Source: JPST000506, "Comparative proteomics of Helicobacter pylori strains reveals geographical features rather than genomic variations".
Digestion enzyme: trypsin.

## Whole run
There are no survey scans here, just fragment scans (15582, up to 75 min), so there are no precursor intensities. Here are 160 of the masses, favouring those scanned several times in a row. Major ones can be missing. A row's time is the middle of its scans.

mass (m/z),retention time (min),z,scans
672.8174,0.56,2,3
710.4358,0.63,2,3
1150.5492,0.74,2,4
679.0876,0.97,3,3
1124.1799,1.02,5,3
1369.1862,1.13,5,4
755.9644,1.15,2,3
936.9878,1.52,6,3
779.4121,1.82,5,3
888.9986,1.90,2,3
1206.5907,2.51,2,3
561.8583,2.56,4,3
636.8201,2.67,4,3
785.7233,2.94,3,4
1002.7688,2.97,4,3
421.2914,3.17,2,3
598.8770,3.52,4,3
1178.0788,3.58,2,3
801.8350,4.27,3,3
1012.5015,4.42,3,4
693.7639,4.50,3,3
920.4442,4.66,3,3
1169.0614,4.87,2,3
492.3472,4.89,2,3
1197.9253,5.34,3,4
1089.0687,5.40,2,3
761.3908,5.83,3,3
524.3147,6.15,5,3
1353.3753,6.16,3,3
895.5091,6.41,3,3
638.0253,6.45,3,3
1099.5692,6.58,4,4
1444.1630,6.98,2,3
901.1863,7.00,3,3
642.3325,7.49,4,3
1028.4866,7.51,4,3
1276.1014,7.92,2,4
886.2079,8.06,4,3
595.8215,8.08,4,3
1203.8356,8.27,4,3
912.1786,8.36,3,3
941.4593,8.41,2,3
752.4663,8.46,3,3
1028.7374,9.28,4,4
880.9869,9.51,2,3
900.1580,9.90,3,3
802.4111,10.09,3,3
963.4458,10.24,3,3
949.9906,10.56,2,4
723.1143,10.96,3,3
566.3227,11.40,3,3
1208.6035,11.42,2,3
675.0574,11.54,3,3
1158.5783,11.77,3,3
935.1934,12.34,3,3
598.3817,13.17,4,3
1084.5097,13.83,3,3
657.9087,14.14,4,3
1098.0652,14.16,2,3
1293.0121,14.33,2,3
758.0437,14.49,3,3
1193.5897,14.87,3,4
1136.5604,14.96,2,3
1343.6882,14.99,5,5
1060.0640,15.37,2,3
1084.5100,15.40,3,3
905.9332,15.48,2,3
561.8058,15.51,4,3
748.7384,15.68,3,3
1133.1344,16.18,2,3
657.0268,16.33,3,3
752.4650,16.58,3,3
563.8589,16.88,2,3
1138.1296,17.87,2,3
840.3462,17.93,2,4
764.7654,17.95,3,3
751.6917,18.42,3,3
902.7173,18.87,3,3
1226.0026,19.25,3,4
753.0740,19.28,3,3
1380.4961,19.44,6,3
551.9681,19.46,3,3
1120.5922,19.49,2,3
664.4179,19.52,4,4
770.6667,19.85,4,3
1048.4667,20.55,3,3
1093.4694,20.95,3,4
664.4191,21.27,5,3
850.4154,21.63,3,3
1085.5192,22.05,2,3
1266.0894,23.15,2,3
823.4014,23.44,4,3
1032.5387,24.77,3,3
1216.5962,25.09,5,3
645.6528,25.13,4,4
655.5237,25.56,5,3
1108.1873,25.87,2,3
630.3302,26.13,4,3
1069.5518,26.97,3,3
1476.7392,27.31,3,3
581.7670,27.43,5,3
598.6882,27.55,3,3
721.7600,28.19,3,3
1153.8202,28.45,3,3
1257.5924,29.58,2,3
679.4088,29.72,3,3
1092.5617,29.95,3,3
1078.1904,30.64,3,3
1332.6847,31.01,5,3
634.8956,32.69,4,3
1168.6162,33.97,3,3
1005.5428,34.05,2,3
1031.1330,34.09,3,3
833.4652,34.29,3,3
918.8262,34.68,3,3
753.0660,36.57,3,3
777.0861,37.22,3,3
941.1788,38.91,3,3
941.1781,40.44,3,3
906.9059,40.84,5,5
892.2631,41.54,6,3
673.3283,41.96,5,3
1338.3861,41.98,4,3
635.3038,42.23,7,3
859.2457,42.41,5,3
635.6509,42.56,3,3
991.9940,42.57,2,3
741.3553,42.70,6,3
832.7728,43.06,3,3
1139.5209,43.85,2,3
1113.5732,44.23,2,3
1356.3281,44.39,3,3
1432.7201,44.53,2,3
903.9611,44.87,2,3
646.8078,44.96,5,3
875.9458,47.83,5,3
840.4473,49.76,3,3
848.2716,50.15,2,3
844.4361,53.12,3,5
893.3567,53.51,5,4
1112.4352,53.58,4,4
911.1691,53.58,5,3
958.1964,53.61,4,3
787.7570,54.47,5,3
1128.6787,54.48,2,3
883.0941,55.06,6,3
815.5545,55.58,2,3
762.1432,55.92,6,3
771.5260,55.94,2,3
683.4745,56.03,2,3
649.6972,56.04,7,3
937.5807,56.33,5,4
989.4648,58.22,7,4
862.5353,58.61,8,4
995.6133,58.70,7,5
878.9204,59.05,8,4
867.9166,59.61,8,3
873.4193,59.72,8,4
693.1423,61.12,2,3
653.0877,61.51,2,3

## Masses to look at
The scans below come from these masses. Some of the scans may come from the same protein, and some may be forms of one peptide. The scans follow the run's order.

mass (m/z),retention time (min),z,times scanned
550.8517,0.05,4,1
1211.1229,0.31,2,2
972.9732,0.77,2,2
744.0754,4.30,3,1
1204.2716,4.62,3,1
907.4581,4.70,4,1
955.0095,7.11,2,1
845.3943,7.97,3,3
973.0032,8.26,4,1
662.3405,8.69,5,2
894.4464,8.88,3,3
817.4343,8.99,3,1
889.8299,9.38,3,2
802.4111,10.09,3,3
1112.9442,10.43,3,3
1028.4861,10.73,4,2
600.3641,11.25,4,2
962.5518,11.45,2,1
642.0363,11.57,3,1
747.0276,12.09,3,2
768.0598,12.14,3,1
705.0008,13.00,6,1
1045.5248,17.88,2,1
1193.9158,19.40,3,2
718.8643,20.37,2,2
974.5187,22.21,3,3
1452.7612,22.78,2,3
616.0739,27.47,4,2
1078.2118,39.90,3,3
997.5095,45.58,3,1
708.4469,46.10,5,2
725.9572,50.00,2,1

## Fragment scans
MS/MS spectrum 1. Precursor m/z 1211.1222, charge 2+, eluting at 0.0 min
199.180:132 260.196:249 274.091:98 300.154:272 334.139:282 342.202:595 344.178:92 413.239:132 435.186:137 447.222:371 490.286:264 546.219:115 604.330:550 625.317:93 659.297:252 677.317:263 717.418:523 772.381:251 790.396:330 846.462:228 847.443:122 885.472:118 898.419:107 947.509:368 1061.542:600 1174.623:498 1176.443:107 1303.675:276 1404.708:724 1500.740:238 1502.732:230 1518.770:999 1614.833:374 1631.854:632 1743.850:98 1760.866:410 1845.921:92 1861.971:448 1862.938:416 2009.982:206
Marked peaks: 199.180 a2, 260.196 y2, 300.154 int. LDA, 334.139 int. DAF, 342.202 b3, 413.239 b4, 435.186 int. DAFT, 447.222 int. LDAF, 490.286 y4, 604.330 y5, 717.418 y6, 772.381 b7-18, 790.396 b7, 846.462 y7, 885.472 b8-18, 947.509 y8, 1061.542 y9, 1174.623 y10, 1303.675 y11, 1404.708 y12, 1500.740 y13-18, 1518.770 y13, 1614.833 y14-17, 1631.854 y14, 1743.850 y15-17, 1760.866 y15, 1861.971 y16
Matches:
- ILDAFTELNTELNTELNTELK, probability 99%
Protein: Putative type I restriction-modification system specificity subunit S (hsdS4/5, D2KHV9)

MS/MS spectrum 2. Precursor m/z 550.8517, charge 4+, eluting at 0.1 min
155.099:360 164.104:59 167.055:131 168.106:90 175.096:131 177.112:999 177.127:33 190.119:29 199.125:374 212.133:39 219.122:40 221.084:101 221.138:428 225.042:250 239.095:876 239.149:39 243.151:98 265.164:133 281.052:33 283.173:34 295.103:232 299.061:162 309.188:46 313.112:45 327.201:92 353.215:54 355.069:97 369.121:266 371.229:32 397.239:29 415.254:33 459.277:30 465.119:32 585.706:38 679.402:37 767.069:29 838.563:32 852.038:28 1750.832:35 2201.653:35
Marked peaks: no ion series assigned
Matches: unassigned

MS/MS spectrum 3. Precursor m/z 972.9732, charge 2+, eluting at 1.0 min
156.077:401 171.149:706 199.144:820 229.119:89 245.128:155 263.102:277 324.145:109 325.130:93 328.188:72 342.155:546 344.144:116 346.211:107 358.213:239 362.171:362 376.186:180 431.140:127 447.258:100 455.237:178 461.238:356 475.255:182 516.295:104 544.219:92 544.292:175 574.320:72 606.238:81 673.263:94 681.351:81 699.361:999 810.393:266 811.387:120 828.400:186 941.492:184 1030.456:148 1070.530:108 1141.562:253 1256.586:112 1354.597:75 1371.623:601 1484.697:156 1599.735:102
Marked peaks: 156.077 y1, 171.149 a2, 199.144 b2, 229.119 int. DL, 245.128 int. PF, 263.102 int. FD, 324.145 y2-18, 342.155 y2, 344.144 int. DLN[Deamidated], 346.211 b3, 358.213 int. PFL, 362.171 int. VFD, 376.186 int. FDL, 431.140 int. N[Deamidated]DAE, 455.237 y3, 461.238 b4, 475.255 int. VFDL, 544.292 int. PFLW, 574.320 b5, 699.361 y5, 810.393 y6-18, 828.400 y6, 941.492 y7, 1070.530 y8, 1141.562 y9, 1256.586 y10, 1354.597 y11-17, 1371.623 y11, 1484.697 y12, 1599.735 y13
Matches:
- VVFDLN[Deamidated]DAEIEPFLWH, probability 99%
Protein: Iron ABC transporter substrate-binding protein (AA973_06430, A0A1A9HCY4)

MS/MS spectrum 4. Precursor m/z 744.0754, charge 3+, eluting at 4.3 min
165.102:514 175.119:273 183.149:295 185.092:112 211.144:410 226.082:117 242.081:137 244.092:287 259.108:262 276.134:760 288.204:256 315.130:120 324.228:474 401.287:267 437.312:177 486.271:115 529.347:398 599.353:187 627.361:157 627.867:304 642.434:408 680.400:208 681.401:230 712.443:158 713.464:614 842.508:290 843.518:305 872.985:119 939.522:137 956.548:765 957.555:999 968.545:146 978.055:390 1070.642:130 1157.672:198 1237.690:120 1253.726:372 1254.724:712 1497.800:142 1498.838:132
Marked peaks: 175.119 y1, 183.149 int. PI-28, 185.092 int. PS, 211.144 int. PI, 226.082 int. NE-18, 244.092 int. NE, 259.108 b2-17, 276.134 b2, 288.204 y2, 315.130 int. NEA, 324.228 int. PIL, 401.287 y3, 437.312 int. PILL, 486.271 b4, 529.347 y4, 599.353 b5, 627.361 y11(2+), 642.434 y5, 712.443 b6, 713.464 y6, 842.508 y7, 843.518 y7+i, 872.985 y15(2+), 939.522 y8-17, 956.548 y8, 978.055 y17(2+), 1253.726 y11
Matches:
- FQPILLNEPSINEALQILR with a sodium ion in place of a proton (+21.982 Da); the site is not settled, probability 90%
Protein: Chaperone protein ClpB (clpB, P71404)

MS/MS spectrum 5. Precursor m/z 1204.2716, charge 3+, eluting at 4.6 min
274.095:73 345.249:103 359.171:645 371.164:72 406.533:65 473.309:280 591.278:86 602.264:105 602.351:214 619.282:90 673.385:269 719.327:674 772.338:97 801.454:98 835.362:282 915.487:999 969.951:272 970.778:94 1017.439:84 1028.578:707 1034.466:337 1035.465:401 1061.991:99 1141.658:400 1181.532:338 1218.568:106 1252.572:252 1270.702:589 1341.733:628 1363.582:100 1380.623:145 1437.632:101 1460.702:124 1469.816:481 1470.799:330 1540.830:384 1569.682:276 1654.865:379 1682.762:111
Marked peaks: 345.249 y3, 359.171 int. FNP, 473.309 y4, 602.351 y5, 673.385 y6, 801.454 y7, 915.487 y8, 1028.578 y9, 1141.658 y10, 1270.702 y11, 1341.733 y12, 1469.816 y13, 1540.830 y14
Matches:
- LFNPYTDASFAQSMLANAQAQAEILNQAEQVVK, probability 90%
Protein: a variant or close relative of Adhesin-binding fucosylated histo-blood group antigen (babB, Q7WV74)

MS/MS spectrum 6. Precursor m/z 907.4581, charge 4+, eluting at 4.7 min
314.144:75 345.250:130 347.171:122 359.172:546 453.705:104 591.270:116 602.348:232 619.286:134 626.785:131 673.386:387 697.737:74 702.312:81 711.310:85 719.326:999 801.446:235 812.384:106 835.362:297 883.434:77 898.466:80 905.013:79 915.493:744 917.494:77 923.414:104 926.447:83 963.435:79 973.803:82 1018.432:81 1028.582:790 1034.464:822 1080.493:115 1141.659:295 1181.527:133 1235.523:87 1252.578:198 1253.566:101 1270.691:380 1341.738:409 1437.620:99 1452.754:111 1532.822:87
Compared with scan 5, this peptide measures about 16.01 Da heavier. Recurring here: scan 5's y5, y6, y7, y8, y9, y10, y11 and y12.
Marked peaks: 314.144 int. NAQ, 345.250 y3, 347.171 int. FAQ, 359.172 int. FNP, 602.348 y5, 673.386 y6, 801.446 y7, 898.466 y8-17, 915.493 y8, 1028.582 y9, 1141.659 y10, 1270.691 y11, 1341.738 y12, 1452.754 y13-17
Matches:
- LFNPYTDASFAQSM[Oxidation]LANAQAQAEILNQAEQVVK, probability 90%
Protein: a variant or close relative of Adhesin-binding fucosylated histo-blood group antigen (babB, Q7WV74)

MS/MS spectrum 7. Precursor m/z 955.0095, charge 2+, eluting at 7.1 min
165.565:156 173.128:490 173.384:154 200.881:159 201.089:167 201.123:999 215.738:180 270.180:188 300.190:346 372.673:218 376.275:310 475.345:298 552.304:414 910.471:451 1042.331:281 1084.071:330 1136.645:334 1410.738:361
Marked peaks: 173.128 a2, 201.089 int. AE, 201.123 b2, 300.190 b3, 552.304 y4, 910.471 y7, 1136.645 y9
Matches:
- SIVAESGELIMQVLYEK, probability 90%
Protein: a variant or close relative of Diaminopimelate decarboxylase (lysA, A0AAE7P636)

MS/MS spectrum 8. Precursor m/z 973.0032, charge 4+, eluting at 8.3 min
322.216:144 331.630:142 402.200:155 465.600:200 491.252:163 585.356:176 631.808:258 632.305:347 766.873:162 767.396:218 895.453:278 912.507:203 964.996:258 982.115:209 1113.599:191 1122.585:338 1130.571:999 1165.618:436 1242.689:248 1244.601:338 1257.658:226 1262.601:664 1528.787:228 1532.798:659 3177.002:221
Marked peaks: 964.996 y18(2+), 1130.571 y10, 1165.618 y22(2+), 1244.601 y11, 1257.658 y24(2+), 1262.601 b12, 1528.787 y29-18(2+)
Matches:
- LLSNTQSAFDQGIALSSNIISAVNSLNPSNNSQEVKK, probability 60%
- something else, probability 40%
Protein: a variant or close relative of Outer membrane protein (EC574_04840, A0A438ZIQ3), if the peptide is right

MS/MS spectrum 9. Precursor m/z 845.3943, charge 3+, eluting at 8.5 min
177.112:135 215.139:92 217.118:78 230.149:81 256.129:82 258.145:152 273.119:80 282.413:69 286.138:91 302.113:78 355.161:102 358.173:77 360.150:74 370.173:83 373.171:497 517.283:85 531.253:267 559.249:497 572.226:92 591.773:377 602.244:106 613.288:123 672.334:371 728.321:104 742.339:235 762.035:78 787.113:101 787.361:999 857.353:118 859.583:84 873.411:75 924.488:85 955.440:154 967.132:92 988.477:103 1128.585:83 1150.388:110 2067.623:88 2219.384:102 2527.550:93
Marked peaks: no ion series assigned
Matches: unknown

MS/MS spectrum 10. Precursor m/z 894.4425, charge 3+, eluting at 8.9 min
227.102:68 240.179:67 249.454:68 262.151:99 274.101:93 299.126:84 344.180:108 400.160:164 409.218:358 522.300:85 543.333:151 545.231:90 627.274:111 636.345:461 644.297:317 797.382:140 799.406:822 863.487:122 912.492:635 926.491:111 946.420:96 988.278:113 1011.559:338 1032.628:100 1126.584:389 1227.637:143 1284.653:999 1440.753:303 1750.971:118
Marked peaks: 262.151 y2, 274.101 int. GTD, 409.218 y3, 522.300 y4, 545.231 b5, 627.274 b6-17, 636.345 y5, 644.297 b6, 797.382 b8-17, 799.406 y6, 912.492 y7, 1011.559 y8, 1126.584 y9, 1227.637 y10, 1284.653 y11, 1440.753 y13
Matches:
- STQNNVGLYTYGVGTDVLYNIFSR, probability 99%
Protein: Adhesin (alpA, A0PAR6)

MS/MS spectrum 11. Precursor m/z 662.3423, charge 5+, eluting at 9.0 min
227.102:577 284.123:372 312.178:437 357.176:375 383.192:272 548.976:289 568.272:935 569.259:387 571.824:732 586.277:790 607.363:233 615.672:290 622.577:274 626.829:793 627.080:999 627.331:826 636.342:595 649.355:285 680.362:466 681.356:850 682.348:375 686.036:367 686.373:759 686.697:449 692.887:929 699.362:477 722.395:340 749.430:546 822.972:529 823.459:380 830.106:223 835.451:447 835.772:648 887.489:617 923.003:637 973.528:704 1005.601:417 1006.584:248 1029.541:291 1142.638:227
Marked peaks: no ion series assigned
Matches: no reliable match

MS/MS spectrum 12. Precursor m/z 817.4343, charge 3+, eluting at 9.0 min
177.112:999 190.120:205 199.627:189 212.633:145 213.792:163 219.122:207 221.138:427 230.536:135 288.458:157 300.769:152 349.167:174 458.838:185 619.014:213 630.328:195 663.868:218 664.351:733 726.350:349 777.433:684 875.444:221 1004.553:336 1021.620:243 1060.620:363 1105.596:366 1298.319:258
Marked peaks: 349.167 y3, 664.351 y6, 777.433 y7, 1004.553 y9, 1105.596 y10
Matches:
- SLKN[Deamidated]TTQSLEEITNIITTIDSK, probability 40%
- SLKNTTQ[Deamidated]SLEEITNIITTIDSK, probability 10%
- SLKNTTQSLEEITNIITTIDSK isolated at M+1, probability 5%
- something else, probability 45%
The extra dalton could be deamidation or an isotope peak.
Protein: Methyl-accepting chemotaxis protein (TlpA) (A0A6F8EBP9), if the peptide is right

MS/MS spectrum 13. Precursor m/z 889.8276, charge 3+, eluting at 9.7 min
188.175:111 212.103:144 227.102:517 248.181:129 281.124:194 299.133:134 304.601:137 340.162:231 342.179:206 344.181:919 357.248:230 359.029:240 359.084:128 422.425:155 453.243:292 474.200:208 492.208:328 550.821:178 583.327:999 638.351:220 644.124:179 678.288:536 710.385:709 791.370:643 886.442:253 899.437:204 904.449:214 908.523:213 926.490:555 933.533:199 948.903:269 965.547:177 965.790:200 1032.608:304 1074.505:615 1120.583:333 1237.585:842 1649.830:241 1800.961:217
Marked peaks: no ion series assigned
Matches: unidentified

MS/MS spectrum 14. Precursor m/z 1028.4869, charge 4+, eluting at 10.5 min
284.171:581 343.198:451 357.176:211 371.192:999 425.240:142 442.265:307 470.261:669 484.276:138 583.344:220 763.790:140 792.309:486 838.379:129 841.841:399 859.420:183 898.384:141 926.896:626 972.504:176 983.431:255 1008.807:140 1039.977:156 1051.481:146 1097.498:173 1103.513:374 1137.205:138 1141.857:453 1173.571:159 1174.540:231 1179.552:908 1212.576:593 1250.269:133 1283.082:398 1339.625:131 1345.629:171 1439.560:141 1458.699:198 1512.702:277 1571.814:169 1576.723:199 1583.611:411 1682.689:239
Marked peaks: no ion series assigned
Matches: no peptide assigned

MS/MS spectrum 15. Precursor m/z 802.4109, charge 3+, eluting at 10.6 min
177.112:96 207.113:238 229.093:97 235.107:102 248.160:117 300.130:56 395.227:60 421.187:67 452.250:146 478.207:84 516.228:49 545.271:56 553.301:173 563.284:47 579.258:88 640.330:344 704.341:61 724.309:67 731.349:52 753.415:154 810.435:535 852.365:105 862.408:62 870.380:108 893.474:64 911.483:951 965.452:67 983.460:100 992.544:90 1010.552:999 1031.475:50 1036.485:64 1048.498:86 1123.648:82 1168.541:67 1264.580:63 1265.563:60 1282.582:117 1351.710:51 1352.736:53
Marked peaks: 207.113 a2, 229.093 int. NN, 235.107 b2, 248.160 y2, 300.130 int. ANN, 395.227 y3, 421.187 b3, 452.250 y4, 478.207 b4, 553.301 y5, 579.258 b5, 640.330 y6, 724.309 b6-18, 753.415 y7, 810.435 y8, 852.365 b8-18, 870.380 b8, 893.474 y9-18, 911.483 y9, 965.452 b9-18, 983.460 b9, 992.544 y10-18, 1010.552 y10, 1036.485 b10-18, 1168.541 b11, 1264.580 b12-18, 1265.563 b12-17, 1282.582 b12, 1351.710 y13
Matches:
- AYWGTYGALANNIVTGLSTGFTK, probability 75%
- something else, probability 25%

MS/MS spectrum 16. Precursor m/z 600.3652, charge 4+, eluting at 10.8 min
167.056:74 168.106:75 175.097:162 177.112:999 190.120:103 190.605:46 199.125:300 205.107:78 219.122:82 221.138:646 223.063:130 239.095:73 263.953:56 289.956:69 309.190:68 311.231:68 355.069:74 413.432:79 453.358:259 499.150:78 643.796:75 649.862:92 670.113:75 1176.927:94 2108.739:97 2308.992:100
Marked peaks: no ion series assigned
Matches: unassigned

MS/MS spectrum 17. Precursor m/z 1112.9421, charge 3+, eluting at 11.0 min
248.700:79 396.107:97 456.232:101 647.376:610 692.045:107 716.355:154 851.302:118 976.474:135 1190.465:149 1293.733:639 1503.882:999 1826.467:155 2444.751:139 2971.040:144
Marked peaks: 647.376 y11(2+), 1293.733 y11, 1503.882 y13
Matches:
- SAIPYSISSNNIMQITIPIPPLEIQQEIVK, probability 60%
- something else, probability 40%
Protein: Putative type I restriction-modification system specificity subunit S (hsdS4/5, D2KHV9), if the peptide is right

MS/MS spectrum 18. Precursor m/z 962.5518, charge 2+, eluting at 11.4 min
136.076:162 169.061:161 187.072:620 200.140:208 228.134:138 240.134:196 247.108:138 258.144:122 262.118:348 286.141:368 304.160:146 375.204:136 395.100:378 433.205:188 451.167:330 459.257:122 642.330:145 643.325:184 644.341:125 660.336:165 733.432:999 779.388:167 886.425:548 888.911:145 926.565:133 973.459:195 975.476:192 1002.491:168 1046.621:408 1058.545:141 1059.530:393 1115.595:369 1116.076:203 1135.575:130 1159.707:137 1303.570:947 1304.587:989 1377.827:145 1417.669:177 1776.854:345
Marked peaks: 136.076 imm Y, 733.432 y7, 1046.621 y10, 1159.707 y11, 1377.827 y13
Matches:
- LFGTQFALSLIPLGGYVK, probability 60%
- something else, probability 40%
Protein: Putative zinc metalloprotease HP_0258 (HP_0258, P56136) (or a close relative), if the peptide is right

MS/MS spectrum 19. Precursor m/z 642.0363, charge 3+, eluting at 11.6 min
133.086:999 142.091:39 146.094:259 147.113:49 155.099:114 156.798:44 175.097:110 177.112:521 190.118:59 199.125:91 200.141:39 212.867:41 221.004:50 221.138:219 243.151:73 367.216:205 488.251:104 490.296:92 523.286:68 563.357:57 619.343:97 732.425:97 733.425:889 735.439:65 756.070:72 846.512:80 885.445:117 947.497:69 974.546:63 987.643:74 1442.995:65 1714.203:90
Marked peaks: 147.113 y1, 243.151 b2-18, 367.216 y7(2+), 488.251 int. PLGGY, 523.286 y5, 619.343 y6-17, 733.425 y7, 846.512 y8, 947.497 b9-18
Matches:
- LFGTQFALSLIPLGGYVK, probability 60%
- something else, probability 40%
Protein: Putative zinc metalloprotease HP_0258 (HP_0258, P56136) (or a close relative), if the peptide is right

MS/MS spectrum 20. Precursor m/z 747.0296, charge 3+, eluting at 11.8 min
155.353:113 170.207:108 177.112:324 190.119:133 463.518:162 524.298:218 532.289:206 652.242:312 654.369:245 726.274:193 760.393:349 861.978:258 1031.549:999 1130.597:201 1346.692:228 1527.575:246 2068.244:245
Marked peaks: 532.289 y4, 652.242 b5, 760.393 y6, 1031.549 y9, 1346.692 y12
Matches:
- C[Carbamidomethyl]SFEQIQSEVSAILDFTHK, probability 90%
Protein: Threonine--tRNA ligase (thrS, P56071)

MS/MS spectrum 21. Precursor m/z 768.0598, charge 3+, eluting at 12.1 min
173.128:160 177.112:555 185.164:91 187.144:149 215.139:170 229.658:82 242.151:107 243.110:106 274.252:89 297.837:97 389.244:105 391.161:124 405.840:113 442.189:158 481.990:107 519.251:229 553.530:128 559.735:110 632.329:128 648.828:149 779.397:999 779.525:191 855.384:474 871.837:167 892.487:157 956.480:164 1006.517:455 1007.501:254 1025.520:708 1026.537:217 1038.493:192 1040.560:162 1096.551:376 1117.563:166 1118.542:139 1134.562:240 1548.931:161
Marked peaks: 242.151 a3, 389.244 y3, 391.161 int. FNE, 632.329 y5, 779.397 y6, 855.384 b8, 892.487 y7, 1006.517 y8, 1038.493 b10-17, 1117.563 y9-17, 1134.562 y9
Matches:
- APTNEDLNVTLQNIFNEIEK, probability 90%
Protein: site-specific DNA-methyltransferase (adenine-specific) (BIZ48_03595, A0A1Q9J9G4)

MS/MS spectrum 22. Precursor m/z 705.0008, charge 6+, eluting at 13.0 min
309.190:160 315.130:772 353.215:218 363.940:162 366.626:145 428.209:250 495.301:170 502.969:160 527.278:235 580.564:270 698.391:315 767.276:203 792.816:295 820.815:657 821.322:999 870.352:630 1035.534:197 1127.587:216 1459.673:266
Marked peaks: no ion series assigned
Matches: not identified

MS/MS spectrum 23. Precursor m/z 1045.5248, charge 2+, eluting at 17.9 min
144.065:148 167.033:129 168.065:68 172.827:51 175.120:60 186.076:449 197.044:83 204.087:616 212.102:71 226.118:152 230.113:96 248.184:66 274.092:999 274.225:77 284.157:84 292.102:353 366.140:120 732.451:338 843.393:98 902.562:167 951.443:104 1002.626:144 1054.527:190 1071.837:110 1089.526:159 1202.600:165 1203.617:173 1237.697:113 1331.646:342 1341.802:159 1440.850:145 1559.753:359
Marked peaks: 175.120 y1, 212.102 b2-18, 230.113 b2, 1089.526 y8, 1202.600 y9, 1331.646 y10, 1559.753 y12
Matches:
- TQSTIDLELEEVEELWR, probability 45%
- TQSTIDLEIEEVEELWR, probability 45%
Leucine and isoleucine cannot be told apart here.
Protein: Recombination protein RecO (C2R72_02560, A0A2T6VQC0)

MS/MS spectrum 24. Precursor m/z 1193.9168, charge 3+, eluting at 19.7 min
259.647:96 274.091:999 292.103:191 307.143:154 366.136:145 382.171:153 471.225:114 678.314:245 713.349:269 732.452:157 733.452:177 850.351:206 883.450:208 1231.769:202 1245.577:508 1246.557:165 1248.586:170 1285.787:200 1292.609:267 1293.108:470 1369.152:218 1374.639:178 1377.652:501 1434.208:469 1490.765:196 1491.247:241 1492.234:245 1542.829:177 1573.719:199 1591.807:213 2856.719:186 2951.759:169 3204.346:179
Marked peaks: 307.143 y2, 382.171 b4-18, 471.225 b5, 678.314 y5, 713.349 b7, 850.351 y7, 883.450 b9, 1245.577 y11, 1248.586 y22-17(2+), 1292.609 y23(2+), 1293.108 y23(2+)+i, 1369.152 y25-17(2+), 1374.639 y12, 1377.652 y25(2+), 1434.208 y26(2+), 1490.765 y27(2+)
Matches:
- AEAQAEILGLAQQVANNFHSIQ[Deamidated]GPIQGDLEEC[Carbamidomethyl]K, probability 45%
- AEAQAEILGLAQQVANN[Deamidated]FHSIQGPIQGDLEEC[Carbamidomethyl]K, probability 10%
- AEAQAEILGLAQQVAN[Deamidated]NFHSIQGPIQGDLEEC[Carbamidomethyl]K, probability 10%
- AEAQAEILGLAQQVANNFHSIQGPIQ[Deamidated]GDLEEC[Carbamidomethyl]K, probability 10%
- something else, probability 25%
These differ only in where the modification sits.
Protein: a variant or close relative of SabA N-terminal extracellular adhesion domain-containing protein (B0X41_06135, A0AB36KF49), if the peptide is right

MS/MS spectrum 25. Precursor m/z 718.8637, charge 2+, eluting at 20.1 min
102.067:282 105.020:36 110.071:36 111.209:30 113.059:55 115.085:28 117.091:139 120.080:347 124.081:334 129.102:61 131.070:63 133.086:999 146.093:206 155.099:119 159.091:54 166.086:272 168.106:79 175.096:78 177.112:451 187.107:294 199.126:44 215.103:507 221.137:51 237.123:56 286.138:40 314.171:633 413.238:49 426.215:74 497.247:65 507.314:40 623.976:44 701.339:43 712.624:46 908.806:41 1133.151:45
Marked peaks: 120.080 imm F, 159.091 imm W, 166.086 y1, 187.107 a2, 215.103 b2, 237.123 y2, 314.171 b3, 413.238 b4, 426.215 int. PAWA, 497.247 int. PAWAA
Matches:
- DVVVPAWAAGFSAF, probability 85%
- something else, probability 15%
Protein: Hydantoinase/oxoprolinase family protein (HGK51_03390, A0ABD7CCN3)

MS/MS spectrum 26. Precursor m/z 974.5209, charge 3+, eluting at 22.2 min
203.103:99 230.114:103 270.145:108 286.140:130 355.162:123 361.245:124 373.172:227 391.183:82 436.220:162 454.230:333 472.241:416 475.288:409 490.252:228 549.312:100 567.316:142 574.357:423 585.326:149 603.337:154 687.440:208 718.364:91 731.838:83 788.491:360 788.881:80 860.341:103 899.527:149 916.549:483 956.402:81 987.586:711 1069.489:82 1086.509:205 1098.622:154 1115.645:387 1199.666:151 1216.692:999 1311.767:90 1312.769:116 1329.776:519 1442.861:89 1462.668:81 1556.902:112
Marked peaks: 203.103 b2, 286.140 b3-18, 361.245 y3, 373.172 b4-18, 391.183 b4, 472.241 b5-18, 475.288 y4, 490.252 b5, 585.326 b6-18, 603.337 b6, 718.364 b7, 1462.668 b14
Matches:
- TTTSVIDTTNDAQNLLTQAQTIINTLK isolated at M+3, probability 85%
- something else, probability 15%
Protein: a variant or close relative of HopQ (hopQ, Q3KRX2)

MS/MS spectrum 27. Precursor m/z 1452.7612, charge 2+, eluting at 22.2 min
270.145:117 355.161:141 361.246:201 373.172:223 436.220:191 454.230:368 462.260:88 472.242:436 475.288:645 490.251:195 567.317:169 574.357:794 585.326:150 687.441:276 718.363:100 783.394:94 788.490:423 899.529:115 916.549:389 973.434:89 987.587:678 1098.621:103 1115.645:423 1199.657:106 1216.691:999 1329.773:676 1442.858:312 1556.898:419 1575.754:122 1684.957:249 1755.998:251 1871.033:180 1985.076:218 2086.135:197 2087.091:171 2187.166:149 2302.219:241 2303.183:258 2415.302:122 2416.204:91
Marked peaks: 361.246 y3, 373.172 b4-18, 462.260 a5, 472.242 b5-18, 475.288 y4, 490.251 b5, 574.357 y5, 585.326 b6-18, 687.441 y6, 718.363 b7, 788.490 y7, 899.529 y8-17, 916.549 y8, 987.587 y9, 1098.621 y10-17, 1115.645 y10, 1199.657 y11-17, 1216.691 y11, 1329.773 y12, 1442.858 y13, 1556.898 y14, 1575.754 b15, 1684.957 y15, 1755.998 y16, 1871.033 y17, 1985.076 y18, 2086.135 y19, 2187.166 y20, 2415.302 y22
Matches:
- TTTSVIDTTNDAQNLLTQAQTIVNTLK, probability 99%
Protein: HopQ (hopQ, Q3KRX2)

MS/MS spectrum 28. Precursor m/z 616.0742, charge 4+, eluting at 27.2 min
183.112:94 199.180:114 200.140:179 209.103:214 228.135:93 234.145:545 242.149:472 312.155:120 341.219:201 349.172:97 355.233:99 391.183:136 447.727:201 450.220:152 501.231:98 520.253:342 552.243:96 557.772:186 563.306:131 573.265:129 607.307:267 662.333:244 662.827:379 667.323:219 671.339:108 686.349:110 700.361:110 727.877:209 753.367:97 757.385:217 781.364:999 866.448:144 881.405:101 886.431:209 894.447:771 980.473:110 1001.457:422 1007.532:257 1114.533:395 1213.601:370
Marked peaks: 200.140 int. NL-28, 209.103 b2, 228.135 int. NL, 234.145 y2, 242.149 int. LQ, 312.155 int. PDV, 341.219 int. NLL, 349.172 y3, 355.233 int. LLQ, 391.183 b7(2+), 447.727 b8(2+), 450.220 y4, 501.231 y9(2+), 520.253 b5, 557.772 y10(2+), 563.306 y5, 573.265 int. PDVFN, 607.307 y11(2+), 662.333 y12-18(2+), 662.827 y12-17(2+), 667.323 b6, 671.339 y12(2+), 686.349 int. PDVFNL, 700.361 y6, 727.877 y13(2+), 753.367 a7, 757.385 y7, 781.364 b7, 866.448 a8, 886.431 y8, 894.447 b8, 1001.457 y9, 1007.532 b9, 1114.533 y10, 1213.601 y11
Matches:
- AHPDVFNLLLQVLDEGHLTDSK, probability 99%
Protein: Chaperone protein ClpB (clpB, P71404)

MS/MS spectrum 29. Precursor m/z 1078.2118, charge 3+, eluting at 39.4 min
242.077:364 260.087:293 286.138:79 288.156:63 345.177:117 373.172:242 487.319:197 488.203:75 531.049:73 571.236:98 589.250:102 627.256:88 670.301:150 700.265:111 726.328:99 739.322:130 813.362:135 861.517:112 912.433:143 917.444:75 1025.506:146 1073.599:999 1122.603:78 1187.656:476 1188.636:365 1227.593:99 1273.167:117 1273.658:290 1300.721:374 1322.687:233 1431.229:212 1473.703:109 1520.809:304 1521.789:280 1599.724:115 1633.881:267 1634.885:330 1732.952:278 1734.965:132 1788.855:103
Marked peaks: 242.077 b3-18, 260.087 b3, 286.138 int. GLD, 288.156 int. TVS, 345.177 a4, 373.172 b4, 487.319 y5, 488.203 b5, 571.236 b6-18, 589.250 b6, 670.301 b7-18, 861.517 y8, 1073.599 y10, 1187.656 y11, 1273.167 y23(2+), 1273.658 y23(2+)+i, 1300.721 y12, 1322.687 y24(2+), 1520.809 y14, 1599.724 b15, 1633.881 y15, 1634.885 y15+i, 1732.952 y16
Matches:
- DSGLDTVSVTDC[Carbamidomethyl]HIVLGYLNPDNFLGGLIK, probability 90%
Protein: Hydantoinase/oxoprolinase family protein (HGK51_03390, A0ABD7CCN3)

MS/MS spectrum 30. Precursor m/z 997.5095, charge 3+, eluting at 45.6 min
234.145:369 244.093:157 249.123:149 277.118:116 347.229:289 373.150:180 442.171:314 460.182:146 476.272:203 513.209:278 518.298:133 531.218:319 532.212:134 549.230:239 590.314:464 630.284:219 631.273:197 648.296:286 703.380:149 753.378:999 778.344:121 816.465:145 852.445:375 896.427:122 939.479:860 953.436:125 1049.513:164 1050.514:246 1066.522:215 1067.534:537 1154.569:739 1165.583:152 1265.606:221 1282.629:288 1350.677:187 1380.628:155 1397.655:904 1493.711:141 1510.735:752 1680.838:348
Marked peaks: 234.145 y2, 249.123 a2, 277.118 b2, 347.229 y3, 373.150 b3-18, 460.182 b4-18, 476.272 y4, 531.218 b5-18, 549.230 b5, 630.284 b6-18, 631.273 b6-17, 648.296 b6, 778.344 b7-17, 953.436 b9, 1066.522 b10, 1067.534 b10+i, 1165.583 b11, 1350.677 b13
Matches:
- EFNSAVFTGLVQGIIDQSQ[Deamidated]SVYKELSK isolated at M+2, probability 30%
- EFNSAVFTGLVQGIIDQ[Deamidated]SQSVYKELSK isolated at M+2, probability 25%
- EFNSAVFTGLVQGIIDQSQSVYKELSK isolated at M+3, probability 20%
- EFNSAVFTGLVQ[Deamidated]GIIDQSQSVYKELSK isolated at M+2, probability 15%
The extra dalton could be deamidation or an isotope peak.
Protein: a variant or close relative of Adhesin (alpA, A0PAR6)

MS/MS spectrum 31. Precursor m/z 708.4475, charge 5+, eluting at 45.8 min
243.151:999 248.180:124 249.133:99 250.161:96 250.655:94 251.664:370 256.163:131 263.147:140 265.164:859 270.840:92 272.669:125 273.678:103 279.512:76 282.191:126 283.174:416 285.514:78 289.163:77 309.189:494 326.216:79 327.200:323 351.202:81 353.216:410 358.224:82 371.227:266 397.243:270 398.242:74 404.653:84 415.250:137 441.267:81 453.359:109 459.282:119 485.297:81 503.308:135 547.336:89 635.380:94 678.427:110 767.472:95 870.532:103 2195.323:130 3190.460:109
Marked peaks: no ion series assigned
Matches: none found

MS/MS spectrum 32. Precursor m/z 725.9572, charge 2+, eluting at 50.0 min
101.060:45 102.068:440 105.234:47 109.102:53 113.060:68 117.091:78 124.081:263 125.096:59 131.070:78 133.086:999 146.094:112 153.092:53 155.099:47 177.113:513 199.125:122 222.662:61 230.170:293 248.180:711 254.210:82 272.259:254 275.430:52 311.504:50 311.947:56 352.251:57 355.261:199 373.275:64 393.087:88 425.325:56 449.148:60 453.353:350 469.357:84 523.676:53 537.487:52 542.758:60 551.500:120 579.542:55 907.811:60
Marked peaks: no ion series assigned
Matches: none found

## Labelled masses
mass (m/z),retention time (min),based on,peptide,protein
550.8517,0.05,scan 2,unassigned,-
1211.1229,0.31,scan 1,ILDAFTELNTELNTELNTELK,hsdS4/5
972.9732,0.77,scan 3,VVFDLN[Deamidated]DAEIEPFLWH,Iron ABC transporter substrate-binding protein (A0A1A9HCY4)
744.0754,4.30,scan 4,FQPILLNEPSINEALQILR with a sodium ion in place of a proton (+21.982 Da); the site is not settled,clpB
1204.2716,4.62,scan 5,LFNPYTDASFAQSMLANAQAQAEILNQAEQVVK,a variant or close relative of babB
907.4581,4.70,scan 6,LFNPYTDASFAQSM[Oxidation]LANAQAQAEILNQAEQVVK,a variant or close relative of babB
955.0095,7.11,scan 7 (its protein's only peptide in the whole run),SIVAESGELIMQVLYEK,a variant or close relative of lysA (rests on one peptide)
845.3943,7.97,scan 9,unassigned,-
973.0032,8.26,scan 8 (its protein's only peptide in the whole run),LLSNTQSAFDQGIALSSNIISAVNSLNPSNNSQEVKK (uncertain),"a variant or close relative of Outer membrane protein (A0A438ZIQ3), if the peptide is right (rests on one peptide)"
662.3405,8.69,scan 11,unassigned,-
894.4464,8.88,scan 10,STQNNVGLYTYGVGTDVLYNIFSR,alpA
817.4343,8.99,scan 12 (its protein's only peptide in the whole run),SLKN[Deamidated]TTQSLEEITNIITTIDSK (only a guess),"Methyl-accepting chemotaxis protein (TlpA) (A0A6F8EBP9), if the peptide is right (rests on one peptide)"
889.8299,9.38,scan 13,unassigned,-
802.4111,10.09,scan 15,AYWGTYGALANNIVTGLSTGFTK (uncertain),-
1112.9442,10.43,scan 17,SAIPYSISSNNIMQITIPIPPLEIQQEIVK (uncertain),"hsdS4/5, if the peptide is right"
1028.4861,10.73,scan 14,unassigned,-
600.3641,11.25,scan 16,unassigned,-
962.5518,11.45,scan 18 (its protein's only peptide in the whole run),LFGTQFALSLIPLGGYVK (uncertain),"HP_0258 (or a close relative), if the peptide is right (rests on one peptide)"
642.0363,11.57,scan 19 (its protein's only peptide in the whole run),LFGTQFALSLIPLGGYVK (uncertain),"HP_0258 (or a close relative), if the peptide is right (rests on one peptide)"
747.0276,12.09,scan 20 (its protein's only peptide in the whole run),C[Carbamidomethyl]SFEQIQSEVSAILDFTHK,thrS (rests on one peptide)
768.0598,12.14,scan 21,APTNEDLNVTLQNIFNEIEK,site-specific DNA-methyltransferase (adenine-specific) (A0A1Q9J9G4)
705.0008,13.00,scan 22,unassigned,-
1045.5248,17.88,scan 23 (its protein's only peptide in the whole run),TQSTIDLELEEVEELWR (I or L uncertain),Recombination protein RecO (A0A2T6VQC0) (rests on one peptide)
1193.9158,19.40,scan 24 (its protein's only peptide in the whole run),AEAQAEILGLAQQVANNFHSIQ[Deamidated]GPIQGDLEEC[Carbamidomethyl]K (only a guess),"a variant or close relative of SabA N-terminal extracellular adhesion domain-containing protein (A0AB36KF49), if the peptide is right (rests on one peptide)"
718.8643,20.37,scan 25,DVVVPAWAAGFSAF,Hydantoinase/oxoprolinase family protein (A0ABD7CCN3)
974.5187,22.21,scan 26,TTTSVIDTTNDAQNLLTQAQTIINTLK isolated at M+3,a variant or close relative of hopQ
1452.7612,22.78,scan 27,TTTSVIDTTNDAQNLLTQAQTIVNTLK,hopQ
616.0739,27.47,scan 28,AHPDVFNLLLQVLDEGHLTDSK,clpB
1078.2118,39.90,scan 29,DSGLDTVSVTDC[Carbamidomethyl]HIVLGYLNPDNFLGGLIK,Hydantoinase/oxoprolinase family protein (A0ABD7CCN3)
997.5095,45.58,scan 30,EFNSAVFTGLVQGIIDQSQ[Deamidated]SVYKELSK isolated at M+2 (uncertain),a variant or close relative of alpA
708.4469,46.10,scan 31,unassigned,-
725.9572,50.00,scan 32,unassigned,-

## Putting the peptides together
- Scans 4 and 28: 2 peptides of Chaperone protein ClpB (clpB, P71404). These scans cover residues 330-348 and 682-703 of its 856 residues.
- Scans 10 and 30: 2 peptides of Adhesin (alpA, A0PAR6) or of its close relatives.
- Scans 25 and 29: 2 peptides of Hydantoinase/oxoprolinase family protein (HGK51_03390, A0ABD7CCN3). These scans cover residues 377-406 and 485-498 of its 713 residues.
- Scans 26 and 27: 2 peptides of HopQ (hopQ, Q3KRX2) or of its close relatives.